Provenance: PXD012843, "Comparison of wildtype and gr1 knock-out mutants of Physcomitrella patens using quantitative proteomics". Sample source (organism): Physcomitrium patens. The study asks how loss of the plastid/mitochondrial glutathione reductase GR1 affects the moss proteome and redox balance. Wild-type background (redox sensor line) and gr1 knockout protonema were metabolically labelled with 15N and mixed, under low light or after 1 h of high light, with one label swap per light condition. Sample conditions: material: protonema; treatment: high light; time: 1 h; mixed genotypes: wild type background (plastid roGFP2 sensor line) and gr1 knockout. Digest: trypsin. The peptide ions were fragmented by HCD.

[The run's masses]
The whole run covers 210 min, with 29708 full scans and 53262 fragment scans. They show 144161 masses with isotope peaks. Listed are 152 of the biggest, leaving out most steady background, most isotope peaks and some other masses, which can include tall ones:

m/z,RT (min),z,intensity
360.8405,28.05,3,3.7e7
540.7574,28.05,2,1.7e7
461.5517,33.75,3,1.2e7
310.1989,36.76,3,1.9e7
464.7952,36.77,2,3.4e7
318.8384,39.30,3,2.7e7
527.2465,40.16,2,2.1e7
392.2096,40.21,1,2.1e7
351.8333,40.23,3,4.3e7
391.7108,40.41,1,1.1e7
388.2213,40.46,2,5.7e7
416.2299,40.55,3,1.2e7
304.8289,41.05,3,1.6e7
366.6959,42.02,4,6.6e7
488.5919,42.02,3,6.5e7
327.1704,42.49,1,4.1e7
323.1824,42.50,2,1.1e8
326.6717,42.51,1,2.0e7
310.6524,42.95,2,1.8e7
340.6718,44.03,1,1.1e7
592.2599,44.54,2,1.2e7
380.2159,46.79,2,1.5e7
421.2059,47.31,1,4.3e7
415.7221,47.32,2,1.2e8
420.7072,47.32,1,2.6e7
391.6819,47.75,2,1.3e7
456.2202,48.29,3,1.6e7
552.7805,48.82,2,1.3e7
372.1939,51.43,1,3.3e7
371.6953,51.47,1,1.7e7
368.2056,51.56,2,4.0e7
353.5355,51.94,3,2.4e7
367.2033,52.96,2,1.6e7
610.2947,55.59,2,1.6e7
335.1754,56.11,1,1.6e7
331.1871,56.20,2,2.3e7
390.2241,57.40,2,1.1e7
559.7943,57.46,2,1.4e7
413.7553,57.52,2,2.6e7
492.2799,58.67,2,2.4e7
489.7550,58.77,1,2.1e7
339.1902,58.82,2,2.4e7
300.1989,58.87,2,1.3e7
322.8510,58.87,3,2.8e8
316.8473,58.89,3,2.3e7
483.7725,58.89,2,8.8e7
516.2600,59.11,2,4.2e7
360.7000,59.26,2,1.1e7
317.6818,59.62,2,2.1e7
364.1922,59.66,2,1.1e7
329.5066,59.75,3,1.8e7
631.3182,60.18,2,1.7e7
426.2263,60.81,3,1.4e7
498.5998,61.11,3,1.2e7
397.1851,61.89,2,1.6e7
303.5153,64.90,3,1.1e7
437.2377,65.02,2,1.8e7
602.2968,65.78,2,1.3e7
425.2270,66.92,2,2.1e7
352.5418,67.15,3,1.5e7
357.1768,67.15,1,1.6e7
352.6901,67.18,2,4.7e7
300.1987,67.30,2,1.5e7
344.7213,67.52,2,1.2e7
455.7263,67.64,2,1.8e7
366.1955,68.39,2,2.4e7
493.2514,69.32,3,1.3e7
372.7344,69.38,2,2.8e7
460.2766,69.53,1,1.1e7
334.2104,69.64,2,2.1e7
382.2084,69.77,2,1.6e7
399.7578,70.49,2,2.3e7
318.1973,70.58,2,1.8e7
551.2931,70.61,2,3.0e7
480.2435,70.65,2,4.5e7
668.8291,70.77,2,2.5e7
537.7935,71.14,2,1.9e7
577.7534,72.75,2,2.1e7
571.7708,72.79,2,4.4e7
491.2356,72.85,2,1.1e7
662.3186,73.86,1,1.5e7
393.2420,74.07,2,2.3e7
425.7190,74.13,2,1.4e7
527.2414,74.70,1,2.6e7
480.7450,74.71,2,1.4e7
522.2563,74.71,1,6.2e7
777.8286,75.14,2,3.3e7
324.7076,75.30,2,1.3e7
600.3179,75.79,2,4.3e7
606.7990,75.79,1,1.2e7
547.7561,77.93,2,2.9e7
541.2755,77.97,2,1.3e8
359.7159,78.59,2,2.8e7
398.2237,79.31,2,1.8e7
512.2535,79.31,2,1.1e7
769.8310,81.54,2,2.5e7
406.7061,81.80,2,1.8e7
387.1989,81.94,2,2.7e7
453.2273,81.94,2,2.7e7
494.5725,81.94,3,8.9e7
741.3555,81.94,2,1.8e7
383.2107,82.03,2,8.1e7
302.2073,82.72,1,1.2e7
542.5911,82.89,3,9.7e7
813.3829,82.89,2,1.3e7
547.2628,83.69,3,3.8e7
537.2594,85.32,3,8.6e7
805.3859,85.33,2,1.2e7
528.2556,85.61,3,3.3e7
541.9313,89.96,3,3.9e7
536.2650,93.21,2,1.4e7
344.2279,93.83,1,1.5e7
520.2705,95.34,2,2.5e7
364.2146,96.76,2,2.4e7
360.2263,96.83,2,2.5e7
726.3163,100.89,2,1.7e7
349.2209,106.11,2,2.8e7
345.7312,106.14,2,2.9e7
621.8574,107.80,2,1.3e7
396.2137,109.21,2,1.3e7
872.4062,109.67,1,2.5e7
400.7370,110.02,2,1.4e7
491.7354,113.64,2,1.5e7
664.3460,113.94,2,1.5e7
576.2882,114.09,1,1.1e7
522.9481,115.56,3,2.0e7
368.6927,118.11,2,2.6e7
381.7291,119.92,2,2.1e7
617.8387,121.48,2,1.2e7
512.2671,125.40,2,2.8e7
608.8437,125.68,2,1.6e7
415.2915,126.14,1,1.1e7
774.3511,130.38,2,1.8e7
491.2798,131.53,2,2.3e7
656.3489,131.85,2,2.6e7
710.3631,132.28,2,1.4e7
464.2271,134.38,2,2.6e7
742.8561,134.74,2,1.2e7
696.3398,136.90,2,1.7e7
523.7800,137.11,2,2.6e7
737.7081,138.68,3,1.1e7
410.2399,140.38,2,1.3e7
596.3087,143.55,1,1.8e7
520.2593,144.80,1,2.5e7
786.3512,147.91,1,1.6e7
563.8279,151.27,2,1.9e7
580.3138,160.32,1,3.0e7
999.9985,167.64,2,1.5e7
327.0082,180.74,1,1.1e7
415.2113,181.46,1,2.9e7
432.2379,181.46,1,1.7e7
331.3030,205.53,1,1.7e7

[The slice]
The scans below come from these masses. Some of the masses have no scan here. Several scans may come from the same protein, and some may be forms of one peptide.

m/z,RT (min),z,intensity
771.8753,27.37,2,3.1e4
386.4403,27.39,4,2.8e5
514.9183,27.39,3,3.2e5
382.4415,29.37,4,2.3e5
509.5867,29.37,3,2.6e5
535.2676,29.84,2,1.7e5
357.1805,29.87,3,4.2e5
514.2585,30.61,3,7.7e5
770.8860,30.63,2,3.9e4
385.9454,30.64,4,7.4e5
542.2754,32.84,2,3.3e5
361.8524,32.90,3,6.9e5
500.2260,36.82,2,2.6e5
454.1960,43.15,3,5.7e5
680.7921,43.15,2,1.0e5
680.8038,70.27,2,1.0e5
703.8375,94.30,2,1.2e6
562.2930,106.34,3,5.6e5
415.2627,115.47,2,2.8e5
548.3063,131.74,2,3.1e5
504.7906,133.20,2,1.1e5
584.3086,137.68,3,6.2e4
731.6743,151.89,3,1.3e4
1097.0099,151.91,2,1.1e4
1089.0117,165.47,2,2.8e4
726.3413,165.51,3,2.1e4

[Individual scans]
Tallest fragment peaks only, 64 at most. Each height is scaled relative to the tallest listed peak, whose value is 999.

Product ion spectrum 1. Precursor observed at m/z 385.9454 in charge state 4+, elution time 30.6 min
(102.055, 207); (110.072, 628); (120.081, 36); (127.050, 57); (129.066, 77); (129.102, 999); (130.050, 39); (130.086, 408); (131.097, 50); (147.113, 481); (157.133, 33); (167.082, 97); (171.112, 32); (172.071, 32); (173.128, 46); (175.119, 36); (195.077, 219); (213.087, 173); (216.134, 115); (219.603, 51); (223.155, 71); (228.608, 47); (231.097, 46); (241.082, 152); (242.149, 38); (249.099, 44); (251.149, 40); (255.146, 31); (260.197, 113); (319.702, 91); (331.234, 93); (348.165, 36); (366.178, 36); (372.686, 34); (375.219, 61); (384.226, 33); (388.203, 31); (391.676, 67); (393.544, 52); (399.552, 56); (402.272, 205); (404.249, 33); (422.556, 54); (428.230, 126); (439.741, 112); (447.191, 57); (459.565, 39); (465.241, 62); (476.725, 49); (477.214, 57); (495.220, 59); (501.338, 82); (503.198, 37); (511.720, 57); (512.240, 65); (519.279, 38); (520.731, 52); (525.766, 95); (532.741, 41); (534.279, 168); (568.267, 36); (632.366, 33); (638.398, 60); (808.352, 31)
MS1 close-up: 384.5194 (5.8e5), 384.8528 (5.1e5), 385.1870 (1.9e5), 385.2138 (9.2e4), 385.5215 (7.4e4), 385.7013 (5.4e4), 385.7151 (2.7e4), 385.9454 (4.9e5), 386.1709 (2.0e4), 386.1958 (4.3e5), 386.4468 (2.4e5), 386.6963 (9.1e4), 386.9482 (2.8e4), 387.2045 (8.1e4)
Identified fragments: y1 147.113, y2 260.197, y3 331.234, y4 402.272, y5 501.338, y6 638.398, y6^2 319.702, y7^2 384.226, y10^2 534.279, y12^3 428.230, y1-H2O 129.102, y1-NH3 130.086, y7-H2O^2 375.219, y8-H2O^2 439.741, y10-NH3^2 525.766, b2-H2O 241.082, b4-H2O^2 228.608, a1 102.055, a2 231.097, internal VA 171.112, internal GN 172.071, internal SK 216.134, internal VAA 242.149, internal EEHV 495.220, immonium H 110.072
Best match: EESKGNEEHVAAIK
Confidence in the match: confident
Runners-up: n/a
From: 14-3-3 domain-containing protein (LOC112276004, A9SYH4)
Further peaks fit a co-eluting peptide: HIDLGSK, 2+, precursor 385.21. Ions: b2 251.149, b3 366.178, y4 404.249, y5 519.279, y6 632.366

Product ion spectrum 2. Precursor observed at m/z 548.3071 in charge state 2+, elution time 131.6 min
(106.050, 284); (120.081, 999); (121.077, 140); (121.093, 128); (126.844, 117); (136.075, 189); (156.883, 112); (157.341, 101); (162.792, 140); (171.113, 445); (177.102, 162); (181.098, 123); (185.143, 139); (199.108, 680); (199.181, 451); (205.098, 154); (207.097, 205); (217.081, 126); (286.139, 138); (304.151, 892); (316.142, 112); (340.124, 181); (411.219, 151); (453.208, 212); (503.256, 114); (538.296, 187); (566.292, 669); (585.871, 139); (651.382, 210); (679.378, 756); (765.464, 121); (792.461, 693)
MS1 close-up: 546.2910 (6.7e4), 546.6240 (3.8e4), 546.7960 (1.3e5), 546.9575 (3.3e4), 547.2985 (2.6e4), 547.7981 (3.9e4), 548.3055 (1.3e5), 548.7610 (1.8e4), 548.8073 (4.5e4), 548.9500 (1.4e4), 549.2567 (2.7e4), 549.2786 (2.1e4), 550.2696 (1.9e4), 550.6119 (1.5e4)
Identified fragments: y1 106.050, y2 207.097, y3 304.151, b5 566.292, b6 679.378, b7 792.461, y3-H2O 286.139, a2 199.181, a5 538.296, a6 651.382, internal PT-CO 171.113, internal PT-H2O 181.098, internal PT 199.108, internal DSH 340.124, internal LDSH 453.208
Best match: LLDSHLIPTS
Confidence in the match: confident
Runners-up: n/a
From: 14-3-3 domain-containing protein (LOC112276004, A9SYH4)

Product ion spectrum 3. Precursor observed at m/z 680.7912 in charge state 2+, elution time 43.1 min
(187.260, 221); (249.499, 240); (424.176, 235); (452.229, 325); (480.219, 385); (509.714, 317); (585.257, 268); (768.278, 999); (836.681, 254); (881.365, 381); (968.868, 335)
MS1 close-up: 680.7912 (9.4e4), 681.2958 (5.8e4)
Identified fragments: y6 768.278, y7 881.365, y8^2 509.714, b5 480.219
Best match: GAVDHIGC[Carbamidomethyl]SEC[Carbamidomethyl]R
Confidence in the match: probable
Runners-up: n/a
From: Uncharacterized protein (LOC112287634, A0A2K1JZF7)

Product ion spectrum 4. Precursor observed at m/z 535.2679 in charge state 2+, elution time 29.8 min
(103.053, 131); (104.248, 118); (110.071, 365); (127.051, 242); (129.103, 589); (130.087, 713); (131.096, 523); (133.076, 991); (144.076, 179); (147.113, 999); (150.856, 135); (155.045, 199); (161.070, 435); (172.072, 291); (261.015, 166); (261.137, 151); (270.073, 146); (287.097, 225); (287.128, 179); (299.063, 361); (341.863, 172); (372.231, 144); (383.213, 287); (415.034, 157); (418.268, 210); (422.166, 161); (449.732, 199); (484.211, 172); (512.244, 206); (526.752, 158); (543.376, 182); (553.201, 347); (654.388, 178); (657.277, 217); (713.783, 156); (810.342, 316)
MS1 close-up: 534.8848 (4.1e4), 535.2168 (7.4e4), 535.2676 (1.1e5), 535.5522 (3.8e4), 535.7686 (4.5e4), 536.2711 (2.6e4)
Identified fragments: y1 147.113, y4 418.268, y6 654.388, y8^2 449.732, b2 172.072, b3 287.097, b5 553.201, b8 810.342, y1-H2O 129.103, y1-NH3 130.087, y7-H2O^2 383.213, b2-NH3 155.045, b3-NH3 270.073, a2 144.076, parent-NH3^2 526.752, immonium H 110.071
Best match: GNDEHVSAIK
Confidence in the match: confident
Runners-up: n/a
From: a variant or close relative of 14-3-3 domain-containing protein (LOC112276004, A9SYH4)

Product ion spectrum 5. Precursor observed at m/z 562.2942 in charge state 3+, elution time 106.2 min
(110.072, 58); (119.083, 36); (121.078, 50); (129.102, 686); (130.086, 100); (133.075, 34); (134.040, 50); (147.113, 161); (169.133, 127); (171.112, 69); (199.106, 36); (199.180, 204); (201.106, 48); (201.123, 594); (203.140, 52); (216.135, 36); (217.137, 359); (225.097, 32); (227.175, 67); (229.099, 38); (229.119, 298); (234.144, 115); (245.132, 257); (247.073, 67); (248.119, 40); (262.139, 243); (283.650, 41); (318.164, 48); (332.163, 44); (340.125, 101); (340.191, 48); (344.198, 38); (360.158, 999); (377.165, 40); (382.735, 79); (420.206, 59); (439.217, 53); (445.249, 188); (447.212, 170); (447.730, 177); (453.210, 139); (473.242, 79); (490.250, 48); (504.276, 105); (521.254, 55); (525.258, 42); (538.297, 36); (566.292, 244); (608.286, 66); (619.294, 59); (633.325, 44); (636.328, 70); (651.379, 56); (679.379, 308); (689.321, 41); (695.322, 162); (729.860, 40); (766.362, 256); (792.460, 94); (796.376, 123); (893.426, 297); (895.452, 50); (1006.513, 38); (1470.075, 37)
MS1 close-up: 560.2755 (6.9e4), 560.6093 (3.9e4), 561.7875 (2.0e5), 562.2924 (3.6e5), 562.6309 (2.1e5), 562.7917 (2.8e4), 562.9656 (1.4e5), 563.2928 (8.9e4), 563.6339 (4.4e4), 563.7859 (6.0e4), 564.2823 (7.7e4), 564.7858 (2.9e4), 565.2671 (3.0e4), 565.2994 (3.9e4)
Against scan 2, this peptide measures about 589.26 Da heavier. Shared peaks include scan 2's b5, b6 and b7. Shifted by that mass: scan 2's y1 to 695.322 (y7 here), y2 to 796.376 (y8 here), y3 to 893.426 (y9 here).
Identified fragments: y1 147.113, y2 234.144, y4 420.206, y5 521.254, y6 608.286, y7 695.322, y8 796.376, y9 893.426, y9^2 447.212, y10 1006.513, y14^2 729.860, b2 227.175, b5 566.292, b5^2 283.650, b6 679.379, b6^2 340.191, b7 792.460, y1-H2O 129.102, y1-NH3 130.086, y2-H2O 216.135, a2 199.180, a5 538.297, a6 651.379, internal DSH 340.125, internal TSST 377.165, internal LDSH 453.210, immonium H 110.072
Best match: LLDSHLIPTSSTGESK
Confidence in the match: confident
Runners-up: n/a
From: 14-3-3 domain-containing protein (LOC112276004, A9SYH4)

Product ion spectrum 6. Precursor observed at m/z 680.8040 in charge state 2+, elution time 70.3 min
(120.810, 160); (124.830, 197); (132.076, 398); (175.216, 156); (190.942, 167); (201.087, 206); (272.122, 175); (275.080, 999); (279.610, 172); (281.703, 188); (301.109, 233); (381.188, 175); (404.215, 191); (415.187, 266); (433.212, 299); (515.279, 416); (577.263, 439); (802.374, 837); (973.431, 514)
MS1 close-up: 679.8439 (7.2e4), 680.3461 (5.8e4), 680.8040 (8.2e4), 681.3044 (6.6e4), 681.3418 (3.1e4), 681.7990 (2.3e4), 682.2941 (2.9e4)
Identified fragments: y5 577.263, y8 802.374, y10 973.431, b2 275.080
Best match: NC[Carbamidomethyl]IGNPGAPDSMK
Confidence in the match: probable
Runners-up: n/a
From: Uncharacterized protein (LOC112287634, A0A2K1JZF7)

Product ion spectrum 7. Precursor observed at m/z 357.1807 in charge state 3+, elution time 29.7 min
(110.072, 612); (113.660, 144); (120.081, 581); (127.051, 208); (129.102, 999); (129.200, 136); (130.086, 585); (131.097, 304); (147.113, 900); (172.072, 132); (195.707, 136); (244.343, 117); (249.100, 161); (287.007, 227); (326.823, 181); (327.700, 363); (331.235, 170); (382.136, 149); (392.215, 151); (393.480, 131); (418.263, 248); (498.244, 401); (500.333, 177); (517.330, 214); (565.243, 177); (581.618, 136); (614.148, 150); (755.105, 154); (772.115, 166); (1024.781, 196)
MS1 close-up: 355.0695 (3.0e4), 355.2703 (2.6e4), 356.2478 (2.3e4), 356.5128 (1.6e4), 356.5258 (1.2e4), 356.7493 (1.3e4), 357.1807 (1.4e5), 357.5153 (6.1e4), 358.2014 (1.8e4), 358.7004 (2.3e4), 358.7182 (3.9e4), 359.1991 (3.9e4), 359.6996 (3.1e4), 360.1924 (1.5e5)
Same neutral mass as scan 4, at another charge and at about the same time. Recurring here: scan 4's b2, y1 and y4.
Identified fragments: y1 147.113, y3 331.235, y4 418.263, y5 517.330, y6^2 327.700, y7^2 392.215, b2 172.072, y1-H2O 129.102, y1-NH3 130.086, y9-NH3^2 498.244, internal DEH 382.136, immonium H 110.072
Best match: GNDEHVSAIK
Confidence in the match: confident
Runners-up: n/a
From: a variant or close relative of 14-3-3 domain-containing protein (LOC112276004, A9SYH4)

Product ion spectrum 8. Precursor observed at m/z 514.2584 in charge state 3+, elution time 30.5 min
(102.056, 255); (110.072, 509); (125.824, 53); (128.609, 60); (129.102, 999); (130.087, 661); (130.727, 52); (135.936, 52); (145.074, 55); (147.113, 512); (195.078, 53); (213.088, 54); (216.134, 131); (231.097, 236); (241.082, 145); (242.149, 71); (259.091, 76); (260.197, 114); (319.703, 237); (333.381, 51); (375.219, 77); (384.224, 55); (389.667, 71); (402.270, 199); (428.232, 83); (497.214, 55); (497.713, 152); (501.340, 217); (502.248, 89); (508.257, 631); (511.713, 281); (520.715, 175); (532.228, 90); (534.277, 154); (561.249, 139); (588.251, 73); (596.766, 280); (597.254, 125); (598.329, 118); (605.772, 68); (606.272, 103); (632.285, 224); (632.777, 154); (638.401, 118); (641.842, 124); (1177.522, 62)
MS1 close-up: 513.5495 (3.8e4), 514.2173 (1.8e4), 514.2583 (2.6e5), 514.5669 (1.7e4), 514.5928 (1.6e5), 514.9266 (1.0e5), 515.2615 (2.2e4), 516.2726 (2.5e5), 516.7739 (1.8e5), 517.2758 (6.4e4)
Same neutral mass as scan 1, at another charge and at about the same time. Shared peaks include that scan's y2, y4, y5, y6, y6^2, y7^2, y10^2 and y12^3.
Identified fragments: y1 147.113, y2 260.197, y4 402.270, y5 501.340, y6 638.401, y6^2 319.703, y7^2 384.224, y10^2 534.277, y11^2 598.329, y12^2 641.842, y12^3 428.232, b2 259.091, b9^2 520.715, b11^2 605.772, y1-H2O 129.102, y1-NH3 130.087, y7-H2O^2 375.219, b2-H2O 241.082, b9-H2O^2 511.713, b10-H2O^2 561.249, b11-H2O^2 596.766, b11-NH3^2 597.254, b12-H2O^2 632.285, b12-NH3^2 632.777, a1 102.056, a2 231.097, parent-H2O^3 508.257, internal SK 216.134, internal VAA 242.149, immonium H 110.072
Best match: EESKGNEEHVAAIK
Confidence in the match: confident
Runners-up: n/a
From: 14-3-3 domain-containing protein (LOC112276004, A9SYH4)

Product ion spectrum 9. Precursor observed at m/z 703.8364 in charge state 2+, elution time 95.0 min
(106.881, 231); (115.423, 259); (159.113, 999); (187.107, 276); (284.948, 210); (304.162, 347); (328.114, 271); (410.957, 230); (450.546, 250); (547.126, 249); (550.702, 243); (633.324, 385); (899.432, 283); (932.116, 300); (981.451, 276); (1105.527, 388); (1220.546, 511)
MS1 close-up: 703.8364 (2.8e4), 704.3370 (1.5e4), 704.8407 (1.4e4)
Identified fragments: y2 304.162, y5 633.324, y9 1105.527, y10 1220.546, b2 187.107, a2 159.113
Best match: SVDTEELTVEER
Confidence in the match: probable
Runners-up: n/a
From: 14-3-3 domain-containing protein (LOC112276004, A9SYH4)

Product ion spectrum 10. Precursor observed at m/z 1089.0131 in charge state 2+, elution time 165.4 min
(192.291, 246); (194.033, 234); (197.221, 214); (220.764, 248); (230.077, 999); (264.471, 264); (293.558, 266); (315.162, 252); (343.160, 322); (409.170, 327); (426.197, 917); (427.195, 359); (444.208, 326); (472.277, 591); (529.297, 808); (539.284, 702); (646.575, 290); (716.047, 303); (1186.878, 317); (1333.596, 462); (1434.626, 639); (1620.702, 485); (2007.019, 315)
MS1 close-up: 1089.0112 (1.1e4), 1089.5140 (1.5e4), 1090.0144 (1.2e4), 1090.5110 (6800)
Identified fragments: y4 472.277, y5 529.297, y12 1333.596, y13 1434.626, y14 1620.702, b2 230.077, b3 343.160, b4 444.208, b4-H2O 426.197, b5-H2O 539.284, a3 315.162
Best match: DNLTLWTSDMQDEVGPEVK
Confidence in the match: probable
Runners-up: n/a
From: a variant or close relative of 14-3-3 domain-containing protein (LOC112276004, A9SYH4)

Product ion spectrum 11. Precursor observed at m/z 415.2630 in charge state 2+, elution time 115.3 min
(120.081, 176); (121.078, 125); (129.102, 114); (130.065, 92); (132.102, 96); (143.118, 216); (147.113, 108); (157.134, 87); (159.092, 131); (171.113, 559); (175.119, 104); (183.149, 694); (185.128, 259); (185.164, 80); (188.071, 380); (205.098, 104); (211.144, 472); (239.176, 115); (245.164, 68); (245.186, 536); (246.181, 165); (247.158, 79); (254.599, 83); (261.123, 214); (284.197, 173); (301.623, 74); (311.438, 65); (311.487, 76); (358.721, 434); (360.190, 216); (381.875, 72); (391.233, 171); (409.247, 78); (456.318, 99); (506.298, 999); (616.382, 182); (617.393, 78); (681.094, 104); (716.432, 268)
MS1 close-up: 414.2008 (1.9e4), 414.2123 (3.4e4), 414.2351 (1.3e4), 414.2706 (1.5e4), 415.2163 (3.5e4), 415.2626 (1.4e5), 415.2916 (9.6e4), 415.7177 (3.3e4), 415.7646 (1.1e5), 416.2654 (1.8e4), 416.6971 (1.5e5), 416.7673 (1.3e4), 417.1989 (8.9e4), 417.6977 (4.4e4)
Identified fragments: y1 147.113, y2 246.181, y3 409.247, y4 506.298, y6 716.432, y6^2 358.721, b2 211.144, y1-H2O 129.102, y3-H2O 391.233, a2 183.149, internal PYV 360.190
Best match: LPLPYVK
Confidence in the match: confident
Runners-up: n/a
From: Uncharacterized protein (LOC112287634, A0A2K1JZF7)

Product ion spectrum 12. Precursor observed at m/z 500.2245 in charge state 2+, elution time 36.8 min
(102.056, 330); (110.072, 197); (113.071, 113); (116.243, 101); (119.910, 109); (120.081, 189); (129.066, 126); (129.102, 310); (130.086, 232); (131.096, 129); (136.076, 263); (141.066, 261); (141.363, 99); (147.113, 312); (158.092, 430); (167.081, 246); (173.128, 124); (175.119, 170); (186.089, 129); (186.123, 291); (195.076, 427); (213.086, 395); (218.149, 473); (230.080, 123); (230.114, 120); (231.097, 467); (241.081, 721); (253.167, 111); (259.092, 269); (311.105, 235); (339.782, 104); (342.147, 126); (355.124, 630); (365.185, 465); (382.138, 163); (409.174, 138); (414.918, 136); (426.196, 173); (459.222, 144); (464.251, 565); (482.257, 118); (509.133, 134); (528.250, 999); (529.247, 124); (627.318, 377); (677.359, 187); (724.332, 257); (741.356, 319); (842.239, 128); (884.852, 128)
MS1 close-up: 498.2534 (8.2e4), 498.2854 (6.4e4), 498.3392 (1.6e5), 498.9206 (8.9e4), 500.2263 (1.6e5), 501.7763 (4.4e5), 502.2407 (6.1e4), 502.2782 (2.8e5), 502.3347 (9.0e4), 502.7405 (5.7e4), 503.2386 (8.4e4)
Identified fragments: y1 147.113, y2 218.149, y3 365.185, y4 528.250, y5 627.318, y6 741.356, b2 259.092, y1-H2O 129.102, y1-NH3 130.086, y4-CH4SO 464.251, y6-CH4SO 677.359, y6-NH3 724.332, b2-H2O 241.081, b3-H2O 355.124, a1 102.056, a2 231.097, internal YM[Oxidation] 311.105, immonium Y 136.076
Best match: EENVYM[Oxidation]AK
Confidence in the match: confident
Runners-up: n/a
From: 14-3-3 domain-containing protein (LOC112276004, A9SYH4)

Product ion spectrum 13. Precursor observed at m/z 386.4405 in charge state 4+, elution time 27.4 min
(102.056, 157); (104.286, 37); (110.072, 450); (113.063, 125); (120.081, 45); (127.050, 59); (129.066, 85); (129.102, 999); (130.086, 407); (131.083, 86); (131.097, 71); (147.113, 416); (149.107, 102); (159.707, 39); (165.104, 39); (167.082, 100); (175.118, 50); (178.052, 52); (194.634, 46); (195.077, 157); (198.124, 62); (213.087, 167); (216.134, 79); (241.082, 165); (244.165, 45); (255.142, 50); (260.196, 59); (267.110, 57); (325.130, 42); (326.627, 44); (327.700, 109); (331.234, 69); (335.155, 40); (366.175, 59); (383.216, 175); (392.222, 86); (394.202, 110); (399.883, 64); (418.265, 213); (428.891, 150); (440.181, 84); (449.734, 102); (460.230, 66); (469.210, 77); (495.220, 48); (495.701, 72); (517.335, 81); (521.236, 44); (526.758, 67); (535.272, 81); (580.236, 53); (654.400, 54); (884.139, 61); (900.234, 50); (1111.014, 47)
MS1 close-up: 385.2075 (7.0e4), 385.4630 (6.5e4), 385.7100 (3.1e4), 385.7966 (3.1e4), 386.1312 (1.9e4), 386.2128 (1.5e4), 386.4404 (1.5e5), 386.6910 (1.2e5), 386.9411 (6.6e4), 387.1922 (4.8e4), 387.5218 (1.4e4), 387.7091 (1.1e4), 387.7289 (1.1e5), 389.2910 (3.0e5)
Relative to scan 4, this peptide measures about 473.21 Da heavier. Recurring here: that scan's y1, y4, y6 and y8^2.
Identified fragments: y1 147.113, y2 260.196, y3 331.234, y4 418.265, y5 517.335, y6 654.400, y6^2 327.700, y7^2 392.222, y8^2 449.734, y10^2 535.272, y11^3 399.883, y12^3 428.891, y1-H2O 129.102, y1-NH3 130.086, y7-H2O^2 383.216, y10-NH3^2 526.758, b2-H2O 241.082, a1 102.056, internal SK-H2O 198.124, internal SK 216.134, internal EH 267.110, internal EHV 366.175, immonium H 110.072
Best match: EESKGNDEHVSAIK
Confidence in the match: confident
Runners-up: n/a
From: a variant or close relative of 14-3-3 domain-containing protein (LOC112276004, A9SYH4)

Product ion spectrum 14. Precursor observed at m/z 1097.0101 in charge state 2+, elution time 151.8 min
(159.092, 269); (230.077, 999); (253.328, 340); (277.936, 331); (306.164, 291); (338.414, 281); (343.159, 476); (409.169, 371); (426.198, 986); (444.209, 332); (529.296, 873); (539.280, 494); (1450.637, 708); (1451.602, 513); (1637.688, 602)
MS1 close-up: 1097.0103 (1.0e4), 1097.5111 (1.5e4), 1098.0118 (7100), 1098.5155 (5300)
Against scan 10, the neutral mass is about 15.99 Da heavier. Shared peaks include that scan's b2, b3, b4 and y5. Shifted by that mass: that scan's y13 to 1450.637.
Identified fragments: y5 529.296, y13 1450.637, b2 230.077, b3 343.159, b4 444.209, b4-H2O 426.198, b5-H2O 539.280, immonium W 159.092
Best match: DNLTLWTSDM[Oxidation]QDEVGPEVK
Confidence in the match: probable
Runners-up: n/a
From: a variant or close relative of 14-3-3 domain-containing protein (LOC112276004, A9SYH4)

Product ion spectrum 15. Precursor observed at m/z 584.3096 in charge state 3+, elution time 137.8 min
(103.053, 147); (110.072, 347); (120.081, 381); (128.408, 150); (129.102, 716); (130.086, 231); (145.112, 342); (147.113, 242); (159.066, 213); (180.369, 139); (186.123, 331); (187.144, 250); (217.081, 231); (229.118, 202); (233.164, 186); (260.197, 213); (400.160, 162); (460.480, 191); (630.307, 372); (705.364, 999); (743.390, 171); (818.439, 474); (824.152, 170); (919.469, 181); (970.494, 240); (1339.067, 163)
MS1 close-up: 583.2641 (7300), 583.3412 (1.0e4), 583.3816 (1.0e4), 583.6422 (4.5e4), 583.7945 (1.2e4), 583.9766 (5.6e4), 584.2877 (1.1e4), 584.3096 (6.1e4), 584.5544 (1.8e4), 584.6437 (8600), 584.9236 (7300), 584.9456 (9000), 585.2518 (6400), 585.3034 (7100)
Identified fragments: y1 147.113, y2 260.197, y3^2 187.144, y6 705.364, y7 818.439, b2 186.123, b6 630.307, b7 743.390, y1-H2O 129.102, y1-NH3 130.086, internal ES 217.081, internal VE 229.118
Best match: GKVESELSTIC[Carbamidomethyl]DGILK as its M+2 isotope
Confidence in the match: confident
Runners-up: n/a
From: a variant or close relative of 14-3-3 domain-containing protein (LOC112276004, A9SYH4)

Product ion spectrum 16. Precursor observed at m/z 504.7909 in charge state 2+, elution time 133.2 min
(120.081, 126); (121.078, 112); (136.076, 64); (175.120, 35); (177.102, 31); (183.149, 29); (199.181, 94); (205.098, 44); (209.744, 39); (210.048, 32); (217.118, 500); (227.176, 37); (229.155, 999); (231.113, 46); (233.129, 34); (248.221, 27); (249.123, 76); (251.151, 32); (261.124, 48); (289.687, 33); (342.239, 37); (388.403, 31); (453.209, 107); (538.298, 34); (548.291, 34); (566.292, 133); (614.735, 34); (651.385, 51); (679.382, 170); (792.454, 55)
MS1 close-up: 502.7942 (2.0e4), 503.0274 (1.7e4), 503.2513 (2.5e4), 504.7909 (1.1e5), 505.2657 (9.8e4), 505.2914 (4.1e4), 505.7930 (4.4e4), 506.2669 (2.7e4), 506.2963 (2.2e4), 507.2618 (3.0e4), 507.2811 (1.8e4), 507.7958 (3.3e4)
Compared with scan 2, the neutral mass is about 87.03 Da lighter. Shared peaks include that scan's b5, b6 and b7. Moved by the same mass: scan 2's y3 to 217.118 (y2 here).
Identified fragments: y2 217.118, b2 227.176, b5 566.292, b6 679.382, b7 792.454, b5-H2O 548.291, a2 199.181, a5 538.298, a6 651.385, internal LDSH 453.209
Best match: LLDSHLIPT
Confidence in the match: probable
Runners-up: n/a
From: 14-3-3 domain-containing protein (LOC112276004, A9SYH4)

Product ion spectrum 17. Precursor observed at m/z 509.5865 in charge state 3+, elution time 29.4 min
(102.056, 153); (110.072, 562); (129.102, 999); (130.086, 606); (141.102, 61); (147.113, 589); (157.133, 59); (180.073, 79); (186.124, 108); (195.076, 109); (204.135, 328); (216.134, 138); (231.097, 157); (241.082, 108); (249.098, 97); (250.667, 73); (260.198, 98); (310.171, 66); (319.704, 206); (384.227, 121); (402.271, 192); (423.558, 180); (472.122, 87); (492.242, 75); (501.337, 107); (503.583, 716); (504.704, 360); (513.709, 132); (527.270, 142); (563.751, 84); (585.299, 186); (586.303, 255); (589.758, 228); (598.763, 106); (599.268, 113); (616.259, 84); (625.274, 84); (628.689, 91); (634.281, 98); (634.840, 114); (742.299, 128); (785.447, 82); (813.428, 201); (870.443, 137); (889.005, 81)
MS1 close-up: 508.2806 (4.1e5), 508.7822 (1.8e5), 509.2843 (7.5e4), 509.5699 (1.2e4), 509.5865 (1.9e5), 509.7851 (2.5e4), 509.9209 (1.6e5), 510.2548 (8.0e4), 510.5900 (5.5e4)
Identified fragments: y1 147.113, y2 260.198, y4 402.271, y5 501.337, y6^2 319.704, y7^2 384.227, y10^2 527.270, y12^2 634.840, y12^3 423.558, b9^2 513.709, b11^2 598.763, b12^2 634.281, y1-H2O 129.102, y1-NH3 130.086, b2-H2O 241.082, b7-H2O 742.299, b9-H2O^2 504.704, b11-H2O^2 589.758, b12-H2O^2 625.274, a1 102.056, a2 231.097, parent-H2O^3 503.583, internal KG 186.124, internal SK 216.134, immonium H 110.072, b11^2+i 599.268
Best match: EESKGNDEHVAAIK
Confidence in the match: confident
Runners-up: n/a
From: a variant or close relative of 14-3-3 domain-containing protein (LOC112276004, A9SYH4)

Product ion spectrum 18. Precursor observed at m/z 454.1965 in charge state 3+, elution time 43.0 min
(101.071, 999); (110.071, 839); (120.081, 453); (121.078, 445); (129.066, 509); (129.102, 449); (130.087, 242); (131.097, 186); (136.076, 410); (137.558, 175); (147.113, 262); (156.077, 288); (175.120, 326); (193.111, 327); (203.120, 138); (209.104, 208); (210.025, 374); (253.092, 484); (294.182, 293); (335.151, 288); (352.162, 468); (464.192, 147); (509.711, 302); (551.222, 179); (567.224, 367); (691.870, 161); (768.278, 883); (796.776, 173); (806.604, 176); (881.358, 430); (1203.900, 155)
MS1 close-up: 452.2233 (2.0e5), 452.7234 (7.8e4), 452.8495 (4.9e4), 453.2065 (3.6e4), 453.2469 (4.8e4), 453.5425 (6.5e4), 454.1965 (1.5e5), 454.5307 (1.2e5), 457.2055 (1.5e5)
The same neutral mass as scan 3, at another charge and at about the same time. Shared peaks include that scan's y6, y7 and y8^2.
Identified fragments: y1 175.120, y2 335.151, y3 464.192, y4 551.222, y6 768.278, y7 881.358, y8^2 509.711, y9^2 567.224, b2 129.066, a2 101.071, internal DH 253.092, internal VDH 352.162, immonium H 110.071
Best match: GAVDHIGC[Carbamidomethyl]SEC[Carbamidomethyl]R
Confidence in the match: confident
Runners-up: n/a
From: Uncharacterized protein (LOC112287634, A0A2K1JZF7)

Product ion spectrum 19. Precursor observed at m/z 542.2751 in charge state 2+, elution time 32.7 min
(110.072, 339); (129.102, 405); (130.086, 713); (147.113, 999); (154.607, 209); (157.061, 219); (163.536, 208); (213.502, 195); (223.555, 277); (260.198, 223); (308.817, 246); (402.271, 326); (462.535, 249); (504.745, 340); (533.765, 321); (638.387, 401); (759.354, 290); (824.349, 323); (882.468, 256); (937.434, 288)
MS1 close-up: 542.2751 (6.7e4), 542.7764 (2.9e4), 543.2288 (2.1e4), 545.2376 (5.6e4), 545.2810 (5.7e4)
Identified fragments: y1 147.113, y2 260.198, y4 402.271, y6 638.387, y8 882.468, b8 824.349, b9 937.434, y1-H2O 129.102, y1-NH3 130.086, parent-NH3^2 533.765, immonium H 110.072
Best match: SNDEHVAAIK
Confidence in the match: confident
Runners-up: n/a
From: a variant or close relative of 14-3-3 domain-containing protein (LOC112276004, A9SYH4)

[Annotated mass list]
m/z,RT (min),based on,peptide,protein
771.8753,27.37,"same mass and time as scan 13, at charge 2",EESKGNDEHVSAIK,a variant or close relative of 14-3-3 domain-containing protein (A9SYH4)
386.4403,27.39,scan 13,EESKGNDEHVSAIK,a variant or close relative of 14-3-3 domain-containing protein (A9SYH4)
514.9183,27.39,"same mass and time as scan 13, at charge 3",EESKGNDEHVSAIK,a variant or close relative of 14-3-3 domain-containing protein (A9SYH4)
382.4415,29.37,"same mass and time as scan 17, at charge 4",EESKGNDEHVAAIK,a variant or close relative of 14-3-3 domain-containing protein (A9SYH4)
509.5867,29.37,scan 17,EESKGNDEHVAAIK,a variant or close relative of 14-3-3 domain-containing protein (A9SYH4)
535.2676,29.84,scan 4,GNDEHVSAIK,a variant or close relative of 14-3-3 domain-containing protein (A9SYH4)
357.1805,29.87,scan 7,GNDEHVSAIK,a variant or close relative of 14-3-3 domain-containing protein (A9SYH4)
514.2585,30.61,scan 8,EESKGNEEHVAAIK,14-3-3 domain-containing protein (A9SYH4)
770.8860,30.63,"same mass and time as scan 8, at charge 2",EESKGNEEHVAAIK,14-3-3 domain-containing protein (A9SYH4)
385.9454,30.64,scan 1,EESKGNEEHVAAIK,14-3-3 domain-containing protein (A9SYH4)
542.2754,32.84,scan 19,SNDEHVAAIK,a variant or close relative of 14-3-3 domain-containing protein (A9SYH4)
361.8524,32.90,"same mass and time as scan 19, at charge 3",SNDEHVAAIK,a variant or close relative of 14-3-3 domain-containing protein (A9SYH4)
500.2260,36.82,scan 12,EENVYM[Oxidation]AK,14-3-3 domain-containing protein (A9SYH4)
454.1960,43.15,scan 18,GAVDHIGC[Carbamidomethyl]SEC[Carbamidomethyl]R,Uncharacterized protein (A0A2K1JZF7)
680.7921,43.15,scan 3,GAVDHIGC[Carbamidomethyl]SEC[Carbamidomethyl]R,Uncharacterized protein (A0A2K1JZF7)
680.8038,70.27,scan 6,NC[Carbamidomethyl]IGNPGAPDSMK,Uncharacterized protein (A0A2K1JZF7)
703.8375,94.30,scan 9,SVDTEELTVEER,14-3-3 domain-containing protein (A9SYH4)
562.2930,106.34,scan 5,LLDSHLIPTSSTGESK,14-3-3 domain-containing protein (A9SYH4)
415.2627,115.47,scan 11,LPLPYVK,Uncharacterized protein (A0A2K1JZF7)
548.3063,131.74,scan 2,LLDSHLIPTS,14-3-3 domain-containing protein (A9SYH4)
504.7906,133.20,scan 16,LLDSHLIPT,14-3-3 domain-containing protein (A9SYH4)
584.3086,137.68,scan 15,GKVESELSTIC[Carbamidomethyl]DGILK as its M+2 isotope,a variant or close relative of 14-3-3 domain-containing protein (A9SYH4)
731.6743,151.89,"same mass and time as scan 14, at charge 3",DNLTLWTSDM[Oxidation]QDEVGPEVK,a variant or close relative of 14-3-3 domain-containing protein (A9SYH4)
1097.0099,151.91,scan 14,DNLTLWTSDM[Oxidation]QDEVGPEVK,a variant or close relative of 14-3-3 domain-containing protein (A9SYH4)
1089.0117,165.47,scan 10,DNLTLWTSDMQDEVGPEVK,a variant or close relative of 14-3-3 domain-containing protein (A9SYH4)
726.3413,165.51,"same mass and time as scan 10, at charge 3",DNLTLWTSDMQDEVGPEVK,a variant or close relative of 14-3-3 domain-containing protein (A9SYH4)

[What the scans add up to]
- Scans 1, 2, 4, 5, 7, 8, 9, 10, 12, 13, 14, 15, 16, 17 and 19: 12 peptides of 14-3-3 domain-containing protein (LOC112276004, A9SYH4) or of its close relatives.
- Scans 3, 6, 11 and 18: 3 peptides of Uncharacterized protein (LOC112287634, A0A2K1JZF7). These scans cover residues 170-176, 200-211 and 374-386 of its 426 residues.